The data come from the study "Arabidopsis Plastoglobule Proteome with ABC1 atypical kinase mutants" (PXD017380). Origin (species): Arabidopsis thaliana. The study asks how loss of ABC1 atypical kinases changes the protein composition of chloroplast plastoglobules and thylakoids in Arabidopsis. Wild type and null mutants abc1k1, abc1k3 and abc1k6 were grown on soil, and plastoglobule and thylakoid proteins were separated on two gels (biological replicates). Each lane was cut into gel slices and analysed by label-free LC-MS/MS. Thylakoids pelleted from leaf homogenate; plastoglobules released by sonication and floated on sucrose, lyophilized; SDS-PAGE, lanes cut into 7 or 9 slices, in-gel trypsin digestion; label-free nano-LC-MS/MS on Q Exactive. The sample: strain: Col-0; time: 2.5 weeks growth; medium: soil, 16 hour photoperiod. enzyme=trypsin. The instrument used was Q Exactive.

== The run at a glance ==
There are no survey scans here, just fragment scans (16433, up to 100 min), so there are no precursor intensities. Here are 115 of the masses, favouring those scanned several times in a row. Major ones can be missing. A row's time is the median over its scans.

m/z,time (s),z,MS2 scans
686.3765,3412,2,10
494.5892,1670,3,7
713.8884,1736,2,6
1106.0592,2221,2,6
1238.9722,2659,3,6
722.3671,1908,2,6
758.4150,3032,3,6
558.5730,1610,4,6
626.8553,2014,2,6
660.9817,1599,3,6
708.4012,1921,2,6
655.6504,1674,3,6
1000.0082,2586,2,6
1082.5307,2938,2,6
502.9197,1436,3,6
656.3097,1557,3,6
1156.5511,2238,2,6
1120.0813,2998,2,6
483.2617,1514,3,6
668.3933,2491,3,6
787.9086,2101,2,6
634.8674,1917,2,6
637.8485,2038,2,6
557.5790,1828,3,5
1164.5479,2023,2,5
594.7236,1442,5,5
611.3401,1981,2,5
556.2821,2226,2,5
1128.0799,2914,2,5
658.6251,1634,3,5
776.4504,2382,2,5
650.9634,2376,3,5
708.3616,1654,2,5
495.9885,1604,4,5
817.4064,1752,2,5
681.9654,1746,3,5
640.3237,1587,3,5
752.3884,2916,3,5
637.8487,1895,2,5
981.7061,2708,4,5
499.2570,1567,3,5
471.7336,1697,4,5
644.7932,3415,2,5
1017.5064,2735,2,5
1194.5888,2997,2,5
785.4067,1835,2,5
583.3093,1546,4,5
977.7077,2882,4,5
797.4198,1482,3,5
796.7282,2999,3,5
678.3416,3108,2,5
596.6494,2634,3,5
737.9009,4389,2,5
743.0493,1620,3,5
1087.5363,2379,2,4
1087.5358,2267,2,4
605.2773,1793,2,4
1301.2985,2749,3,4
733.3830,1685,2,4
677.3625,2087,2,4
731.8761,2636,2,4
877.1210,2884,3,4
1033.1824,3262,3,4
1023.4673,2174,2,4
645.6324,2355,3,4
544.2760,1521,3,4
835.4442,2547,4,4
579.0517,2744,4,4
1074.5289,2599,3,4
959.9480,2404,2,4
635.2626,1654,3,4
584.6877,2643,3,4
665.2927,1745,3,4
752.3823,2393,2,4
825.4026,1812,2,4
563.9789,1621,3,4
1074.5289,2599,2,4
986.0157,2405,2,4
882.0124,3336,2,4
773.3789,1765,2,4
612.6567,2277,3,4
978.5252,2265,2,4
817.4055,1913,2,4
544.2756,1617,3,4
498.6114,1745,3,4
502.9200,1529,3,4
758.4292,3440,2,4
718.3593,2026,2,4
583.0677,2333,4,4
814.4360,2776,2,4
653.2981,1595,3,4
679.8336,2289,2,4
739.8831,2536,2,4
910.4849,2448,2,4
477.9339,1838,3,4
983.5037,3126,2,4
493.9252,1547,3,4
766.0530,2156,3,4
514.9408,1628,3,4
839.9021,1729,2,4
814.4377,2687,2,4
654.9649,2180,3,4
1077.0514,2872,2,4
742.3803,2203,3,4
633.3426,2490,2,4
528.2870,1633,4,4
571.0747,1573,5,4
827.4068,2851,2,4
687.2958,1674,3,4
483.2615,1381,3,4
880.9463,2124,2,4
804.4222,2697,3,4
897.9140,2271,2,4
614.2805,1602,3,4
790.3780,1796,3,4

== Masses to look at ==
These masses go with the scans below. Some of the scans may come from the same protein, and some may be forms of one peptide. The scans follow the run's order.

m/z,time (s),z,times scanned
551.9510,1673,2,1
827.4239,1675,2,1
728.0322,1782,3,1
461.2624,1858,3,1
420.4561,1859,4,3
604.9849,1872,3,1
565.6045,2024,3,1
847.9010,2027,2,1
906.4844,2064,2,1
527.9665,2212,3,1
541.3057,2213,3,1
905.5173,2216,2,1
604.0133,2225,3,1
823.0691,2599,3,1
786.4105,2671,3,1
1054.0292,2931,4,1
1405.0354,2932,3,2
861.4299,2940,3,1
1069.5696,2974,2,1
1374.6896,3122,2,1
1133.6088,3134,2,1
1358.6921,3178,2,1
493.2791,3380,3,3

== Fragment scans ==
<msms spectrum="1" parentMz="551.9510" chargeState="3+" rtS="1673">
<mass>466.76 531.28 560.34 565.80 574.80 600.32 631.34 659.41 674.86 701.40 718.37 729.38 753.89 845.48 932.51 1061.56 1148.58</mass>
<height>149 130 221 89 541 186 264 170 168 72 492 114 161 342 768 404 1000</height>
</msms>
Peak assignments: 560.34 -> y5; 659.41 -> y6 +V; 845.48 -> y8 +GE; 932.51 -> y9 +S; 466.76 -> y9^2+; 1061.56 -> y10 +E; 531.28 -> y10^2+; 1148.58 -> y11 +S; 574.80 -> y11^2+; 631.34 -> y12^2+ +L; 674.86 -> y13^2+ +S; 718.37 -> y14^2+ +S; 753.89 -> y15^2+ +A; 565.80 -> y11-H2O^2+
Best hit: FASSLSESGEVKVEGK, 0.99
Source protein: D-3-phosphoglycerate dehydrogenase 1, chloroplastic (PGDH1, O49485)

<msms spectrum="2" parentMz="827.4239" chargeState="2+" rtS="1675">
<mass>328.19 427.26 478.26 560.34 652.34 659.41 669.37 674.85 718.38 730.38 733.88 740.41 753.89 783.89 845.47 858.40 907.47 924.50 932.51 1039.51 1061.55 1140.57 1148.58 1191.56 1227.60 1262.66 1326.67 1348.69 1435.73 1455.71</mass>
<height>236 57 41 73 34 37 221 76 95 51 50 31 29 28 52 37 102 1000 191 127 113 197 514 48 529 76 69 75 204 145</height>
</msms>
The same neutral mass as scan 1, at another charge and at about the same time. Recurring here: scan 1's y6, y8, y9, y10, y11, y13^2+, y14^2+ and y15^2+.
Peak assignments: 560.34 -> y5; 659.41 -> y6 +V; 845.47 -> y8 +GE; 932.51 -> y9 +S; 1061.55 -> y10 +E; 1148.58 -> y11 +S; 674.85 -> y13^2+ +SL; 1435.73 -> y14 +S; 718.38 -> y14^2+; 753.89 -> y15^2+ +A
Best hit: FASSLSESGEVKVEGK, 0.99
Source protein: D-3-phosphoglycerate dehydrogenase 1, chloroplastic (PGDH1, O49485)

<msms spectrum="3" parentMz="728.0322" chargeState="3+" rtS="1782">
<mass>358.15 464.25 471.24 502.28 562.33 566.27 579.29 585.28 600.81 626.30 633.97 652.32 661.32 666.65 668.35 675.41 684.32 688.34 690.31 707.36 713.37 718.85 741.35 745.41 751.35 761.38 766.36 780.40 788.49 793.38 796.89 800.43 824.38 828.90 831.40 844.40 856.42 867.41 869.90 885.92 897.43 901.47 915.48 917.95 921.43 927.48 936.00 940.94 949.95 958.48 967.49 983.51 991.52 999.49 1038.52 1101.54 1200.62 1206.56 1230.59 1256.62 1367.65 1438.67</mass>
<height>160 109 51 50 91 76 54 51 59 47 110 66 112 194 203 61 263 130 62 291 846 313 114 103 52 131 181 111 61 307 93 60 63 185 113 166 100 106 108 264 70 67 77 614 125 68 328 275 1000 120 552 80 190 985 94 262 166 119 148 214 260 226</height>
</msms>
Peak assignments: 464.25 -> y4; 579.29 -> y5 +D; 844.40 -> y7 +HQ; 1101.54 -> y10 +SGI; 1230.59 -> y11 +E; 1367.65 -> y12 +H; 684.32 -> y12^2+; 1438.67 -> y13 +A; 793.38 -> y14^2+ +F; 828.90 -> y15^2+ +A; 885.92 -> y16^2+ +N; 921.43 -> y17^2+ +A; 949.95 -> y18^2+ +G; 999.49 -> y19^2+ +V; 690.31 -> y6-NH3; 652.32 -> y12-CH4SO^2+; 761.38 -> y14-CH4SO^2+; 917.95 -> y18-CH4SO^2+; 940.94 -> y18-H2O^2+; 967.49 -> y19-CH4SO^2+; 661.32 -> b14-NH3^2+
Best hit: AIVGANAFAHESGIHQDGM[Oxidation]LK, 0.99
Source protein: 2-isopropylmalate synthase 2, chloroplastic (IPMS2, Q9C550) (or a close relative)

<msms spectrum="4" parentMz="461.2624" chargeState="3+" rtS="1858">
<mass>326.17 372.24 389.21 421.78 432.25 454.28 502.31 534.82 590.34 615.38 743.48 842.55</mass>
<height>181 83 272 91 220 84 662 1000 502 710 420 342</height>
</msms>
Peak assignments: 389.21 -> y3 +VDR; 502.31 -> y4 +L; 615.38 -> y5 +I; 743.48 -> y6 +K; 372.24 -> y6^2+; 842.55 -> y7 +V; 421.78 -> y7^2+; 534.82 -> y9^2+ +PE; 432.25 -> y11^3+ +PE; 590.34 -> y10-H2O^2+
Best hit: SPEPEVKILVDR, 0.99
Source protein: Photosystem I P700 chlorophyll a apoprotein A1 (psaA, P56766)

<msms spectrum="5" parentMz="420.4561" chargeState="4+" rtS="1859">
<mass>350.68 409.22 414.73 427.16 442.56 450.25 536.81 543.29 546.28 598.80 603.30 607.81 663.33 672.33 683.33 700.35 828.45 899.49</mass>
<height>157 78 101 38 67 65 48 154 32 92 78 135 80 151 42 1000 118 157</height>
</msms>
Peak assignments: 409.22 -> y3 +FSR; 546.28 -> y4 +H; 603.30 -> y5 +G; 700.35 -> y6 +P; 350.68 -> y6^2+; 828.45 -> y7 +K; 414.73 -> y7^2+; 899.49 -> y8 +A; 450.25 -> y8^2+; 543.29 -> y9^2+ +W; 607.81 -> y10^2+ +E; 672.33 -> y11^2+ +E; 683.33 -> y6-NH3; 598.80 -> y10-H2O^2+; 663.33 -> y11-H2O^2+
Best hit: TSFEEWAKPGHFSR, 0.99
Source protein: Photosystem I P700 chlorophyll a apoprotein A1 (psaA, P56766)

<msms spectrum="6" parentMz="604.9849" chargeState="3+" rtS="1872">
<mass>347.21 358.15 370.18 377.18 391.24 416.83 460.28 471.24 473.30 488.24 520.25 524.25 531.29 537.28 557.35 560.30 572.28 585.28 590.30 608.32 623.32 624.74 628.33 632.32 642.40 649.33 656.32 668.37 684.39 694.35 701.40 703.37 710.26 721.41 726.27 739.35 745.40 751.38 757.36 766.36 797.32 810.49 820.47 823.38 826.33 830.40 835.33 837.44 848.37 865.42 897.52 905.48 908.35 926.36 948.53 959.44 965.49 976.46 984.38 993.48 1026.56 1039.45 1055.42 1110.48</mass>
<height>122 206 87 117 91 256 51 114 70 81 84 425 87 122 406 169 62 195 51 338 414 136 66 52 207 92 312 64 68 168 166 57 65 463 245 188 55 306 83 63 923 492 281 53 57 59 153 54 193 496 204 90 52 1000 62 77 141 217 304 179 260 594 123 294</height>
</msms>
Peak assignments: 377.18 -> y3 +SDR; 524.25 -> y4 +F; 623.32 -> y5 +V; 694.35 -> y6 +A; 751.38 -> y7 +G; 865.42 -> y8 +N; 993.48 -> y9 +Q; 537.28 -> b5; 608.32 -> b6 +A; 721.41 -> b7 +L; 820.47 -> b8 +V; 948.53 -> b9 +Q; 560.30 -> b11^2+ +NG; 976.46 -> y9-NH3; 488.24 -> y9-H2O^2+; 520.25 -> b5-NH3; 590.30 -> b6-H2O
Best hit: SLAHQALVQNGAVFSDR, 0.99
Source protein: Cytochrome P450 89A9 (CYP89A9, Q9SRQ1)

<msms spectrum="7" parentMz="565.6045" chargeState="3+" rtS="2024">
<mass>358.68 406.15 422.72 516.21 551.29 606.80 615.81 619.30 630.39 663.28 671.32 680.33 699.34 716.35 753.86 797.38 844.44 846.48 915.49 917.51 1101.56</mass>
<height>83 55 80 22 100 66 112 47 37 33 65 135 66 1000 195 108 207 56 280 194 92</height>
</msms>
Peak assignments: 716.35 -> y6; 358.68 -> y6^2+; 844.44 -> y7 +K; 422.72 -> y7^2+; 915.49 -> y8 +A; 1101.56 -> y9 +W; 551.29 -> y9^2+; 615.81 -> y10^2+ +E; 680.33 -> y11^2+ +E; 753.86 -> y12^2+ +F; 797.38 -> y13^2+ +S; 606.80 -> y10-H2O^2+; 671.32 -> y11-H2O^2+; 516.21 -> int(EEWA)
Best hit: TSFEEWAKP[Oxidation]GHFSR, 0.45; else TSFEEWAKPGH[Oxidation]FSR, 0.30; else anything else, 0.25
The site of the modification is ambiguous.
Source protein: Photosystem I P700 chlorophyll a apoprotein A1 (psaA, P56766), if the peptide is right

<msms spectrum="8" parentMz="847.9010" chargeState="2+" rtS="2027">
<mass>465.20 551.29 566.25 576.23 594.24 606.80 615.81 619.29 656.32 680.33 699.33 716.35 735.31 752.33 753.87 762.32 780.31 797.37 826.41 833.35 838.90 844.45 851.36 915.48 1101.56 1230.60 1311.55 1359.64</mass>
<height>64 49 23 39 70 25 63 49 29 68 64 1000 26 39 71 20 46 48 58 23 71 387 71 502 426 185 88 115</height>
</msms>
Relative to scan 5, the neutral mass is about 15.99 Da heavier. Shifted by that mass, divided by the ion's charge: that scan's y6 to 716.35, y7 to 844.45, y8 to 915.48, y9^2+ to 551.29, y10^2+ to 615.81.
Peak assignments: 716.35 -> y6; 844.45 -> y7 +K; 915.48 -> y8 +A; 1101.56 -> y9 +W; 551.29 -> y9^2+; 1230.60 -> y10 +E; 615.81 -> y10^2+; 1359.64 -> y11 +E; 680.33 -> y11^2+; 753.87 -> y12^2+ +F; 797.37 -> y13^2+ +S; 465.20 -> b4; 594.24 -> b5 +E; 780.31 -> b6 +W; 851.36 -> b7 +A; 699.33 -> y6-NH3; 606.80 -> y10-H2O^2+; 576.23 -> b5-H2O; 762.32 -> b6-H2O; 833.35 -> b7-H2O; 752.33 -> b13-NH3^2+; 566.25 -> a5; 838.90 -> precursor-H2O^2+
Best hit: TSFEEWAKP[Oxidation]GHFSR, 0.50; else TSFEEWAKPGH[Oxidation]FSR, 0.20; else anything else, 0.30
The site of the modification is ambiguous.
Source protein: Photosystem I P700 chlorophyll a apoprotein A1 (psaA, P56766), if the peptide is right

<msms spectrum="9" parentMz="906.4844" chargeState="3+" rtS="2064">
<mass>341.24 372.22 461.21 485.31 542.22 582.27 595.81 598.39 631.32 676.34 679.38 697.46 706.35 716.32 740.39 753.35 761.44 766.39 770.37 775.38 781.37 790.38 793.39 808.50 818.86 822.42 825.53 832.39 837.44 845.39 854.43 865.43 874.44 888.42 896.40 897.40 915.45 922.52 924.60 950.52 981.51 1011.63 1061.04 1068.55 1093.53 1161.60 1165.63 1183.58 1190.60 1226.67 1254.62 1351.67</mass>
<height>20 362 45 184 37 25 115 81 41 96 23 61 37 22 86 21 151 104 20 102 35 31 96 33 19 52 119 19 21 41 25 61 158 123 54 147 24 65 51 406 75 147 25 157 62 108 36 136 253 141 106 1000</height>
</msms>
Peak assignments: 372.22 -> y3 +PQK; 485.31 -> y4 +L; 598.39 -> y5 +I; 697.46 -> y6 +V; 825.53 -> y7 +Q; 924.60 -> y8 +V; 1011.63 -> y9 +S; 837.44 -> b8; 950.52 -> b9 +I; 1161.60 -> b11 +PN; 808.50 -> y7-NH3; 781.37 -> b15-NH3^2+; 845.39 -> b16-NH3^2+; 888.42 -> b17-H2O^2+; 922.52 -> a9; 542.22 -> int(PNTND)
Best hit: AIAIM[Oxidation]SHPIPNTNDSQSVQVILPQK, 0.90
Source protein: Guanosine nucleotide diphosphate dissociation inhibitor 1 (GDI1, Q96254)

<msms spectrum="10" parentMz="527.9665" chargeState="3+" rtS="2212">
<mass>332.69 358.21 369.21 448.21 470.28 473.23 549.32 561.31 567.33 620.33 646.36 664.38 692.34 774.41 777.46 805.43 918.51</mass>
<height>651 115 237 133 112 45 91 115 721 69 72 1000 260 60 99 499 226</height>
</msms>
Peak assignments: 470.28 -> y4; 567.33 -> y5 +P; 664.38 -> y6 +P; 332.69 -> y6^2+; 777.46 -> y7 +L; 448.21 -> b4; 692.34 -> b6 +PF; 805.43 -> b7 +L; 918.51 -> b8 +L; 549.32 -> y5-H2O; 646.36 -> y6-H2O
Best hit: GKFDPFLLPPTPPR, 0.90
Source protein: Protochlorophyllide-dependent translocon component 52, chloroplastic (PTC52, Q8W496)

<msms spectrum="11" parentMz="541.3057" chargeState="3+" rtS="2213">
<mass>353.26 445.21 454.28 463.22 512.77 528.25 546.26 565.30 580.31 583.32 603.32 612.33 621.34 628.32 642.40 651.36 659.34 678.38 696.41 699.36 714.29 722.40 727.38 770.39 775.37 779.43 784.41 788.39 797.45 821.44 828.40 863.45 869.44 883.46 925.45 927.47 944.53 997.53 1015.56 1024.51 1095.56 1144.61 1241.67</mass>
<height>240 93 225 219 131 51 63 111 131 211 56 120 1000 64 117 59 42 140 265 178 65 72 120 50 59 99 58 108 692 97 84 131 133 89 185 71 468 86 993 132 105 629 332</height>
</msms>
Peak assignments: 454.28 -> y4; 583.32 -> y5 +E; 696.41 -> y6 +L; 797.45 -> y7 +T; 944.53 -> y8 +F; 1015.56 -> y9 +A; 1144.61 -> y10 +E; 1241.67 -> y11 +P; 621.34 -> y11^2+; 678.38 -> b7; 565.30 -> y5-H2O; 779.43 -> y7-H2O; 997.53 -> y9-H2O; 612.33 -> y11-H2O^2+; 445.21 -> int(PEAF); 546.26 -> int(PEAFT); 659.34 -> int(PEAFTL)
Best hit: GPIIPEAFTLEHVAK, 0.99
Source protein: hypothetical protein (AT9943_LOCUS18356, A0A7G2FCF7)

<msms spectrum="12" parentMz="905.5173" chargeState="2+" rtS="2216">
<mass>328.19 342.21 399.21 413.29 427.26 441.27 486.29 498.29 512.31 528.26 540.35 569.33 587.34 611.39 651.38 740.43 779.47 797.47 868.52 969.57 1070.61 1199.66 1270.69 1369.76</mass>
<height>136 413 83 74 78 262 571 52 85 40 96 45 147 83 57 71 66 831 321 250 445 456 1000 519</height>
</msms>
Peak assignments: 486.29 -> y4; 587.34 -> y5 +T; 797.47 -> y7 +PL; 868.52 -> y8 +A; 969.57 -> y9 +T; 1070.61 -> y10 +T; 1199.66 -> y11 +E; 1270.69 -> y12 +A; 1369.76 -> y13 +V; 441.27 -> b4; 569.33 -> y5-H2O; 779.47 -> y7-H2O; 328.19 -> int(VEV); 427.26 -> int(VEVV); 651.38 -> int(PLTPIE)
Best hit: IVEVVAETTAPLTPIEK, 0.99
Source protein: Protein TIC 62, chloroplastic (TIC62, Q8H0U5)

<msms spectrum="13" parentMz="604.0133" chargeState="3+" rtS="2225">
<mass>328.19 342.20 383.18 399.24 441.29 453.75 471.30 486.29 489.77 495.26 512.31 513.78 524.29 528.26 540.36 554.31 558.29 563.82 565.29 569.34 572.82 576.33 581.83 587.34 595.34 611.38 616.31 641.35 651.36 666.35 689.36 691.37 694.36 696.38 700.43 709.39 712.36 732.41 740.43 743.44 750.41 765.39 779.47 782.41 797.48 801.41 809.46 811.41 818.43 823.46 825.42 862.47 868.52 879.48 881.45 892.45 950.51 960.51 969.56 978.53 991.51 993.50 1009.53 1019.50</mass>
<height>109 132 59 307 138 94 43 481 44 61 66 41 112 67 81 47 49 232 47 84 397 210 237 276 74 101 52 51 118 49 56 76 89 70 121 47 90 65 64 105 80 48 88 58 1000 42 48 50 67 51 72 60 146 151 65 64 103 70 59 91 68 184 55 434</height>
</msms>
The same neutral mass as scan 12, at another charge and at about the same time. The peaks in common include that scan's y4, y5, y7, y8 and y9.
Peak assignments: 486.29 -> y4; 587.34 -> y5 +T; 700.43 -> y6 +L; 797.48 -> y7 +P; 399.24 -> y7^2+; 868.52 -> y8 +A; 969.56 -> y9 +T; 342.20 -> b3 +IVE; 611.38 -> b6 +VVA; 740.43 -> b7 +E; 569.34 -> y5-H2O; 779.47 -> y7-H2O; 823.46 -> b8-H2O
Best hit: IVEVVAETTAPLTPIEK, 0.99
Source protein: Protein TIC 62, chloroplastic (TIC62, Q8H0U5)

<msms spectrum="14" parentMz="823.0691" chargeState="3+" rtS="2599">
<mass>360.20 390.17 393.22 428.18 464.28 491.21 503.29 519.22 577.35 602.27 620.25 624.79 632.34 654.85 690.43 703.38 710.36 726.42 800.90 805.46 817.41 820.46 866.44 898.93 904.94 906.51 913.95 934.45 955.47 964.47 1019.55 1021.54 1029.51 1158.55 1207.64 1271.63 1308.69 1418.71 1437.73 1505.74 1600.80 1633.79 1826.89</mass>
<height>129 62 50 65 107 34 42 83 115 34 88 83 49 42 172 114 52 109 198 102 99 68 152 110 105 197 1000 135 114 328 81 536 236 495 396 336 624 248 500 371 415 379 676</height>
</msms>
Peak assignments: 503.29 -> y4; 632.34 -> y5 +E; 703.38 -> y6 +A; 866.44 -> y7 +Y; 1029.51 -> y8 +Y; 1158.55 -> y9 +E; 1271.63 -> y10 +I; 1418.71 -> y11 +F; 1505.74 -> y12 +S; 1633.79 -> y14 +GA; 817.41 -> y14^2+; 898.93 -> y15^2+ +Y; 934.45 -> y16^2+ +A
Best hit: EAIGEVAYGASFIEYYAEEAKR via the M+1 peak, 0.99
Source protein: Succinate-semialdehyde dehydrogenase, mitochondrial (ALDH5F1, Q9SAK4)

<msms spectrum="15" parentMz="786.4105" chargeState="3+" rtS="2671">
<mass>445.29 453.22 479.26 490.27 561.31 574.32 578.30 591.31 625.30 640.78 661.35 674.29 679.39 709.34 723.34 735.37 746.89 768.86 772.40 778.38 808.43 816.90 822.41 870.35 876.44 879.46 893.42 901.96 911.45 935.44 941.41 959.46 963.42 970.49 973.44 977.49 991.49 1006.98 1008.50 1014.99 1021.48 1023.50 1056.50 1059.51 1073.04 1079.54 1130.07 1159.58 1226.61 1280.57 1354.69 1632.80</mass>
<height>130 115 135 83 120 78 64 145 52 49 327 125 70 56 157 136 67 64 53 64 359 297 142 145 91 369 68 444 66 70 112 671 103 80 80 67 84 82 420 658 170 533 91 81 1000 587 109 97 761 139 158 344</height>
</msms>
Peak assignments: 445.29 -> y4; 574.32 -> y5 +E; 661.35 -> y6 +S; 808.43 -> y7 +F; 879.46 -> y8 +A; 1008.50 -> y9 +E; 1079.54 -> y10 +A; 1226.61 -> y11 +F; 1354.69 -> y12 +K; 735.37 -> y13^2+ +D; 1632.80 -> y14 +Y; 816.90 -> y14^2+; 901.96 -> y16^2+ +GI; 959.46 -> y17^2+ +D; 1023.50 -> y18^2+ +Q; 1073.04 -> y19^2+ +V; 991.49 -> y9-NH3; 1014.99 -> y18-NH3^2+
Best hit: VLVQDGIYDKFAEAFSEAVQK, 0.99
Source protein: Succinate-semialdehyde dehydrogenase, mitochondrial (ALDH5F1, Q9SAK4)

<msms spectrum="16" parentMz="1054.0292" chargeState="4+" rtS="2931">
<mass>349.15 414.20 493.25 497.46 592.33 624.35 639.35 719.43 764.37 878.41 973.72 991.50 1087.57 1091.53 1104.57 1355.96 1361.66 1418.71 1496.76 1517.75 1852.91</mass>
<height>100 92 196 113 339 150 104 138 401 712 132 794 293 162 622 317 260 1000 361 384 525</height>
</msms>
Peak assignments: 493.25 -> y5; 592.33 -> y6 +V; 764.37 -> y8 +GD; 878.41 -> y9 +N; 991.50 -> y10 +L; 1104.57 -> y11 +I; 1361.66 -> y13 +QE; 1418.71 -> y14 +G; 1517.75 -> y15 +V; 349.15 -> b3 +FSN; 1087.57 -> y11-NH3; 414.20 -> int(VGQE)
Best hit: FSNYEAWLSDPTHIGPSAQVVWPIVGQEILNGDVGGGFR, 0.90
Source protein: Photosystem I P700 chlorophyll a apoprotein A1 (psaA, P56766)

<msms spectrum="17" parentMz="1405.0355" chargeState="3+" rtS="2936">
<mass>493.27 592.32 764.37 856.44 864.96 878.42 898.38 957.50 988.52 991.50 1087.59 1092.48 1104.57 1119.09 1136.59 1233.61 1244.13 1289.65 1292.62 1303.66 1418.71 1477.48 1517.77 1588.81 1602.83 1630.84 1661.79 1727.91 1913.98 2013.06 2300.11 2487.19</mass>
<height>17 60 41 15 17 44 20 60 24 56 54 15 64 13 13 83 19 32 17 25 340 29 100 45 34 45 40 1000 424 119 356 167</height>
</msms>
Same neutral mass as scan 16, in a different charge state and at about the same time. Recurring here: scan 16's y6, y8, y9, y10, y11, y14 and y15.
Peak assignments: 592.32 -> y6; 764.37 -> y8 +GD; 878.42 -> y9 +N; 991.50 -> y10 +L; 1104.57 -> y11 +I; 1233.61 -> y12 +E; 1418.71 -> y14 +GQ; 1517.77 -> y15 +V; 1630.84 -> y16 +I; 1727.91 -> y17 +P; 1913.98 -> y18 +W; 957.50 -> y18^2+; 2013.06 -> y19 +V; 898.38 -> b7; 2300.11 -> b21
Best hit: FSNYEAWLSDPTHIGPSAQVVWPIVGQEILNGDVGGGFR, 0.90
Source protein: Photosystem I P700 chlorophyll a apoprotein A1 (psaA, P56766)

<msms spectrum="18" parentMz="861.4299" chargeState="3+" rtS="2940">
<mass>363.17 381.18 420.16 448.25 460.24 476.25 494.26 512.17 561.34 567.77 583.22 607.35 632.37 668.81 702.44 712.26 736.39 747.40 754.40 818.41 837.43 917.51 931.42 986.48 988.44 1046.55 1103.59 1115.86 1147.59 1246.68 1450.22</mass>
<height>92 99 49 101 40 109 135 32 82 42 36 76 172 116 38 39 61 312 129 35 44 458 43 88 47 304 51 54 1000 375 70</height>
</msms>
Peak assignments: 448.25 -> y4; 561.34 -> y5 +I; 632.37 -> y6 +A; 747.40 -> y7 +D; 917.51 -> y9 +GI; 1046.55 -> y10 +E; 1147.59 -> y11 +T; 1246.68 -> y12 +V; 818.41 -> y23^3+; 754.40 -> b7; 381.18 -> b4-H2O; 494.26 -> b5-H2O; 607.35 -> b6-H2O; 736.39 -> b7-H2O; 986.48 -> b9-H2O; 420.16 -> int(SM[Oxidation]NA)
Best hit: EPATLLEYSM[Oxidation]NAVTEGIDAIATTR, 0.90
Source protein: 2-isopropylmalate synthase 2, chloroplastic (IPMS2, Q9C550) (or a close relative)

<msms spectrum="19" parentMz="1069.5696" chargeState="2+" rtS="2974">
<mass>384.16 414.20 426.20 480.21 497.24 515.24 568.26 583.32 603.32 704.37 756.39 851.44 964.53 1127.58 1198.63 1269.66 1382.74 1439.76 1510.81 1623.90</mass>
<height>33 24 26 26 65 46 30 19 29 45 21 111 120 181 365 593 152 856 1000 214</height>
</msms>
Peak assignments: 603.32 -> y5; 704.37 -> y6 +T; 851.44 -> y7 +F; 964.53 -> y8 +I; 1127.58 -> y9 +Y; 1198.63 -> y10 +A; 1269.66 -> y11 +A; 1382.74 -> y12 +L; 1439.76 -> y13 +G; 1510.81 -> y14 +A; 1623.90 -> y15 +I; 414.20 -> b4; 515.24 -> b5 +T; 756.39 -> b8 +IAG; 497.24 -> b5-H2O
Best hit: IANDTIAGLAAYIFTNSVQR, 0.99
Source protein: Succinate-semialdehyde dehydrogenase, mitochondrial (ALDH5F1, Q9SAK4)

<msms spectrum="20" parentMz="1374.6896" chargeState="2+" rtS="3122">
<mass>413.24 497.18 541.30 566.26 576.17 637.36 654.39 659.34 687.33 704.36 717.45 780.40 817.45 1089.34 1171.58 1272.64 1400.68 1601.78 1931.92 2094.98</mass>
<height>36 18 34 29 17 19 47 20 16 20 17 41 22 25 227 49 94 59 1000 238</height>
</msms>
Peak assignments: 566.26 -> y4; 780.40 -> y6 +TL; 1171.58 -> y9 +PFF; 1272.64 -> y10 +T; 1400.68 -> y12 +GA; 1931.92 -> y17; 2094.98 -> y18 +Y; 413.24 -> b4; 541.30 -> b5 +Q; 654.39 -> b6 +L; 817.45 -> b7 +Y; 637.36 -> b6-NH3
Best hit: DLLAQLYPSFAEGATPFFTLNW[Dioxidation]SK, 0.40; else anything else, 0.60
Source protein: Photosystem I P700 chlorophyll a apoprotein A1 (psaA, P56766), if the peptide is right

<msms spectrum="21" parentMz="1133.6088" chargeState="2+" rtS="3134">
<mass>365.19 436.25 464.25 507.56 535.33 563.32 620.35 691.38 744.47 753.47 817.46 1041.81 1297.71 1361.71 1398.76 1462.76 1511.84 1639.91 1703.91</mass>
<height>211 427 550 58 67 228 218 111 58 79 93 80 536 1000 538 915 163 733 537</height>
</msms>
Peak assignments: 817.46 -> y7; 1361.71 -> y11; 1462.76 -> y12 +T; 1703.91 -> y15 +GAI; 365.19 -> b4; 464.25 -> b5 +V; 563.32 -> b6 +V; 620.35 -> b7 +G; 691.38 -> b8 +A; 1297.71 -> y11-CH4SO; 1398.76 -> y12-CH4SO; 1511.84 -> y13-CH4SO; 1639.91 -> y15-CH4SO; 436.25 -> a5; 535.33 -> a6
Best hit: [Gln->pyro-Glu]-QPVGVVGAITPWNFPLAM[Oxidation]ITR, 0.90
Source protein: Succinate-semialdehyde dehydrogenase, mitochondrial (ALDH5F1, Q9SAK4)

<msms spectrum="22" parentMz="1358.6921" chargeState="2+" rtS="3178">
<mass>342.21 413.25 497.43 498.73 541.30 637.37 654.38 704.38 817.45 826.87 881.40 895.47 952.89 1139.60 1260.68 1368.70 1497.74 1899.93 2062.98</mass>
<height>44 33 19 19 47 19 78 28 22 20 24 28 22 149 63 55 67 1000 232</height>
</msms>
Peak assignments: 895.47 -> y7; 1139.60 -> y9 +PF; 1368.70 -> y12 +GAT; 1497.74 -> y13 +E; 1899.93 -> y17; 2062.98 -> y18 +Y; 541.30 -> b5; 654.38 -> b6 +L; 817.45 -> b7 +Y; 637.37 -> b6-NH3
Best hit: DLLAQLYPSFAEGATPFFTLNWSK, 0.90
Source protein: Photosystem I P700 chlorophyll a apoprotein A1 (psaA, P56766)

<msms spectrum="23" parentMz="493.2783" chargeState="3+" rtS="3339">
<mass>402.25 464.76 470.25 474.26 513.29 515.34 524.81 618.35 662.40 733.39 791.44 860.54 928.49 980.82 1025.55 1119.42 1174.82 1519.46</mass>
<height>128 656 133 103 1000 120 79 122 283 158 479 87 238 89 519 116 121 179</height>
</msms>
Peak assignments: 515.34 -> y4; 662.40 -> y5 +F; 791.44 -> y6 +E; 928.49 -> y7 +H; 464.76 -> y7^2+; 1025.55 -> y8 +P; 513.29 -> y8^2+; 618.35 -> y10^2+ +PL
Best hit: EIPLPHEFILNR, 0.99
Source protein: Photosystem I P700 chlorophyll a apoprotein A1 (psaA, P56766)

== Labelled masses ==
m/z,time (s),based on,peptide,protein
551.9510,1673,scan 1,FASSLSESGEVKVEGK,PGDH1
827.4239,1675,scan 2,FASSLSESGEVKVEGK,PGDH1
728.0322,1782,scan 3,AIVGANAFAHESGIHQDGM[Oxidation]LK,IPMS2 (or a close relative)
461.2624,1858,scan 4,SPEPEVKILVDR,psaA
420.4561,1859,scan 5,TSFEEWAKPGHFSR,psaA
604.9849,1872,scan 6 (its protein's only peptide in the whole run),SLAHQALVQNGAVFSDR,CYP89A9 (rests on one peptide)
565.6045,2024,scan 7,TSFEEWAKP[Oxidation]GHFSR (only a guess),"psaA, if the peptide is right"
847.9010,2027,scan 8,TSFEEWAKP[Oxidation]GHFSR (uncertain),"psaA, if the peptide is right"
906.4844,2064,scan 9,AIAIM[Oxidation]SHPIPNTNDSQSVQVILPQK,GDI1
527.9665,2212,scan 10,GKFDPFLLPPTPPR,PTC52
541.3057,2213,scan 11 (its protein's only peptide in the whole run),GPIIPEAFTLEHVAK,hypothetical protein (A0A7G2FCF7) (rests on one peptide)
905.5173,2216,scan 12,IVEVVAETTAPLTPIEK,TIC62
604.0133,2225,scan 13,IVEVVAETTAPLTPIEK,TIC62
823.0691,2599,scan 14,EAIGEVAYGASFIEYYAEEAKR via the M+1 peak,ALDH5F1
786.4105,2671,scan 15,VLVQDGIYDKFAEAFSEAVQK,ALDH5F1
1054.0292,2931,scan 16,FSNYEAWLSDPTHIGPSAQVVWPIVGQEILNGDVGGGFR,psaA
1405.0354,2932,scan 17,FSNYEAWLSDPTHIGPSAQVVWPIVGQEILNGDVGGGFR,psaA
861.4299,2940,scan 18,EPATLLEYSM[Oxidation]NAVTEGIDAIATTR,IPMS2 (or a close relative)
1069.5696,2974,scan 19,IANDTIAGLAAYIFTNSVQR,ALDH5F1
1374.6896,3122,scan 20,DLLAQLYPSFAEGATPFFTLNW[Dioxidation]SK (only a guess),"psaA, if the peptide is right"
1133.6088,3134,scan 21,[Gln->pyro-Glu]-QPVGVVGAITPWNFPLAM[Oxidation]ITR,ALDH5F1
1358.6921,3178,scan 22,DLLAQLYPSFAEGATPFFTLNWSK,psaA
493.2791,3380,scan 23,EIPLPHEFILNR,psaA

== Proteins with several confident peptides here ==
- Scans 3 and 18: 2 peptides of 2-isopropylmalate synthase 2, chloroplastic (IPMS2, Q9C550). These scans cover residues 379-399 and 538-561 of its 631 residues. Each could also come from a close relative.
- Scans 4, 5, 16, 17, 22 and 23: 5 peptides of Photosystem I P700 chlorophyll a apoprotein A1 (psaA, P56766). These scans cover residues 5-16, 21-34, 95-133 and 233-268 of its 750 residues. Scans 7, 8 and 20 may belong here too.
- Scans 14, 15, 19 and 21: 4 peptides of Succinate-semialdehyde dehydrogenase, mitochondrial (ALDH5F1, Q9SAK4). These scans cover residues 146-167, 187-207, 337-357 and 448-467 of its 528 residues.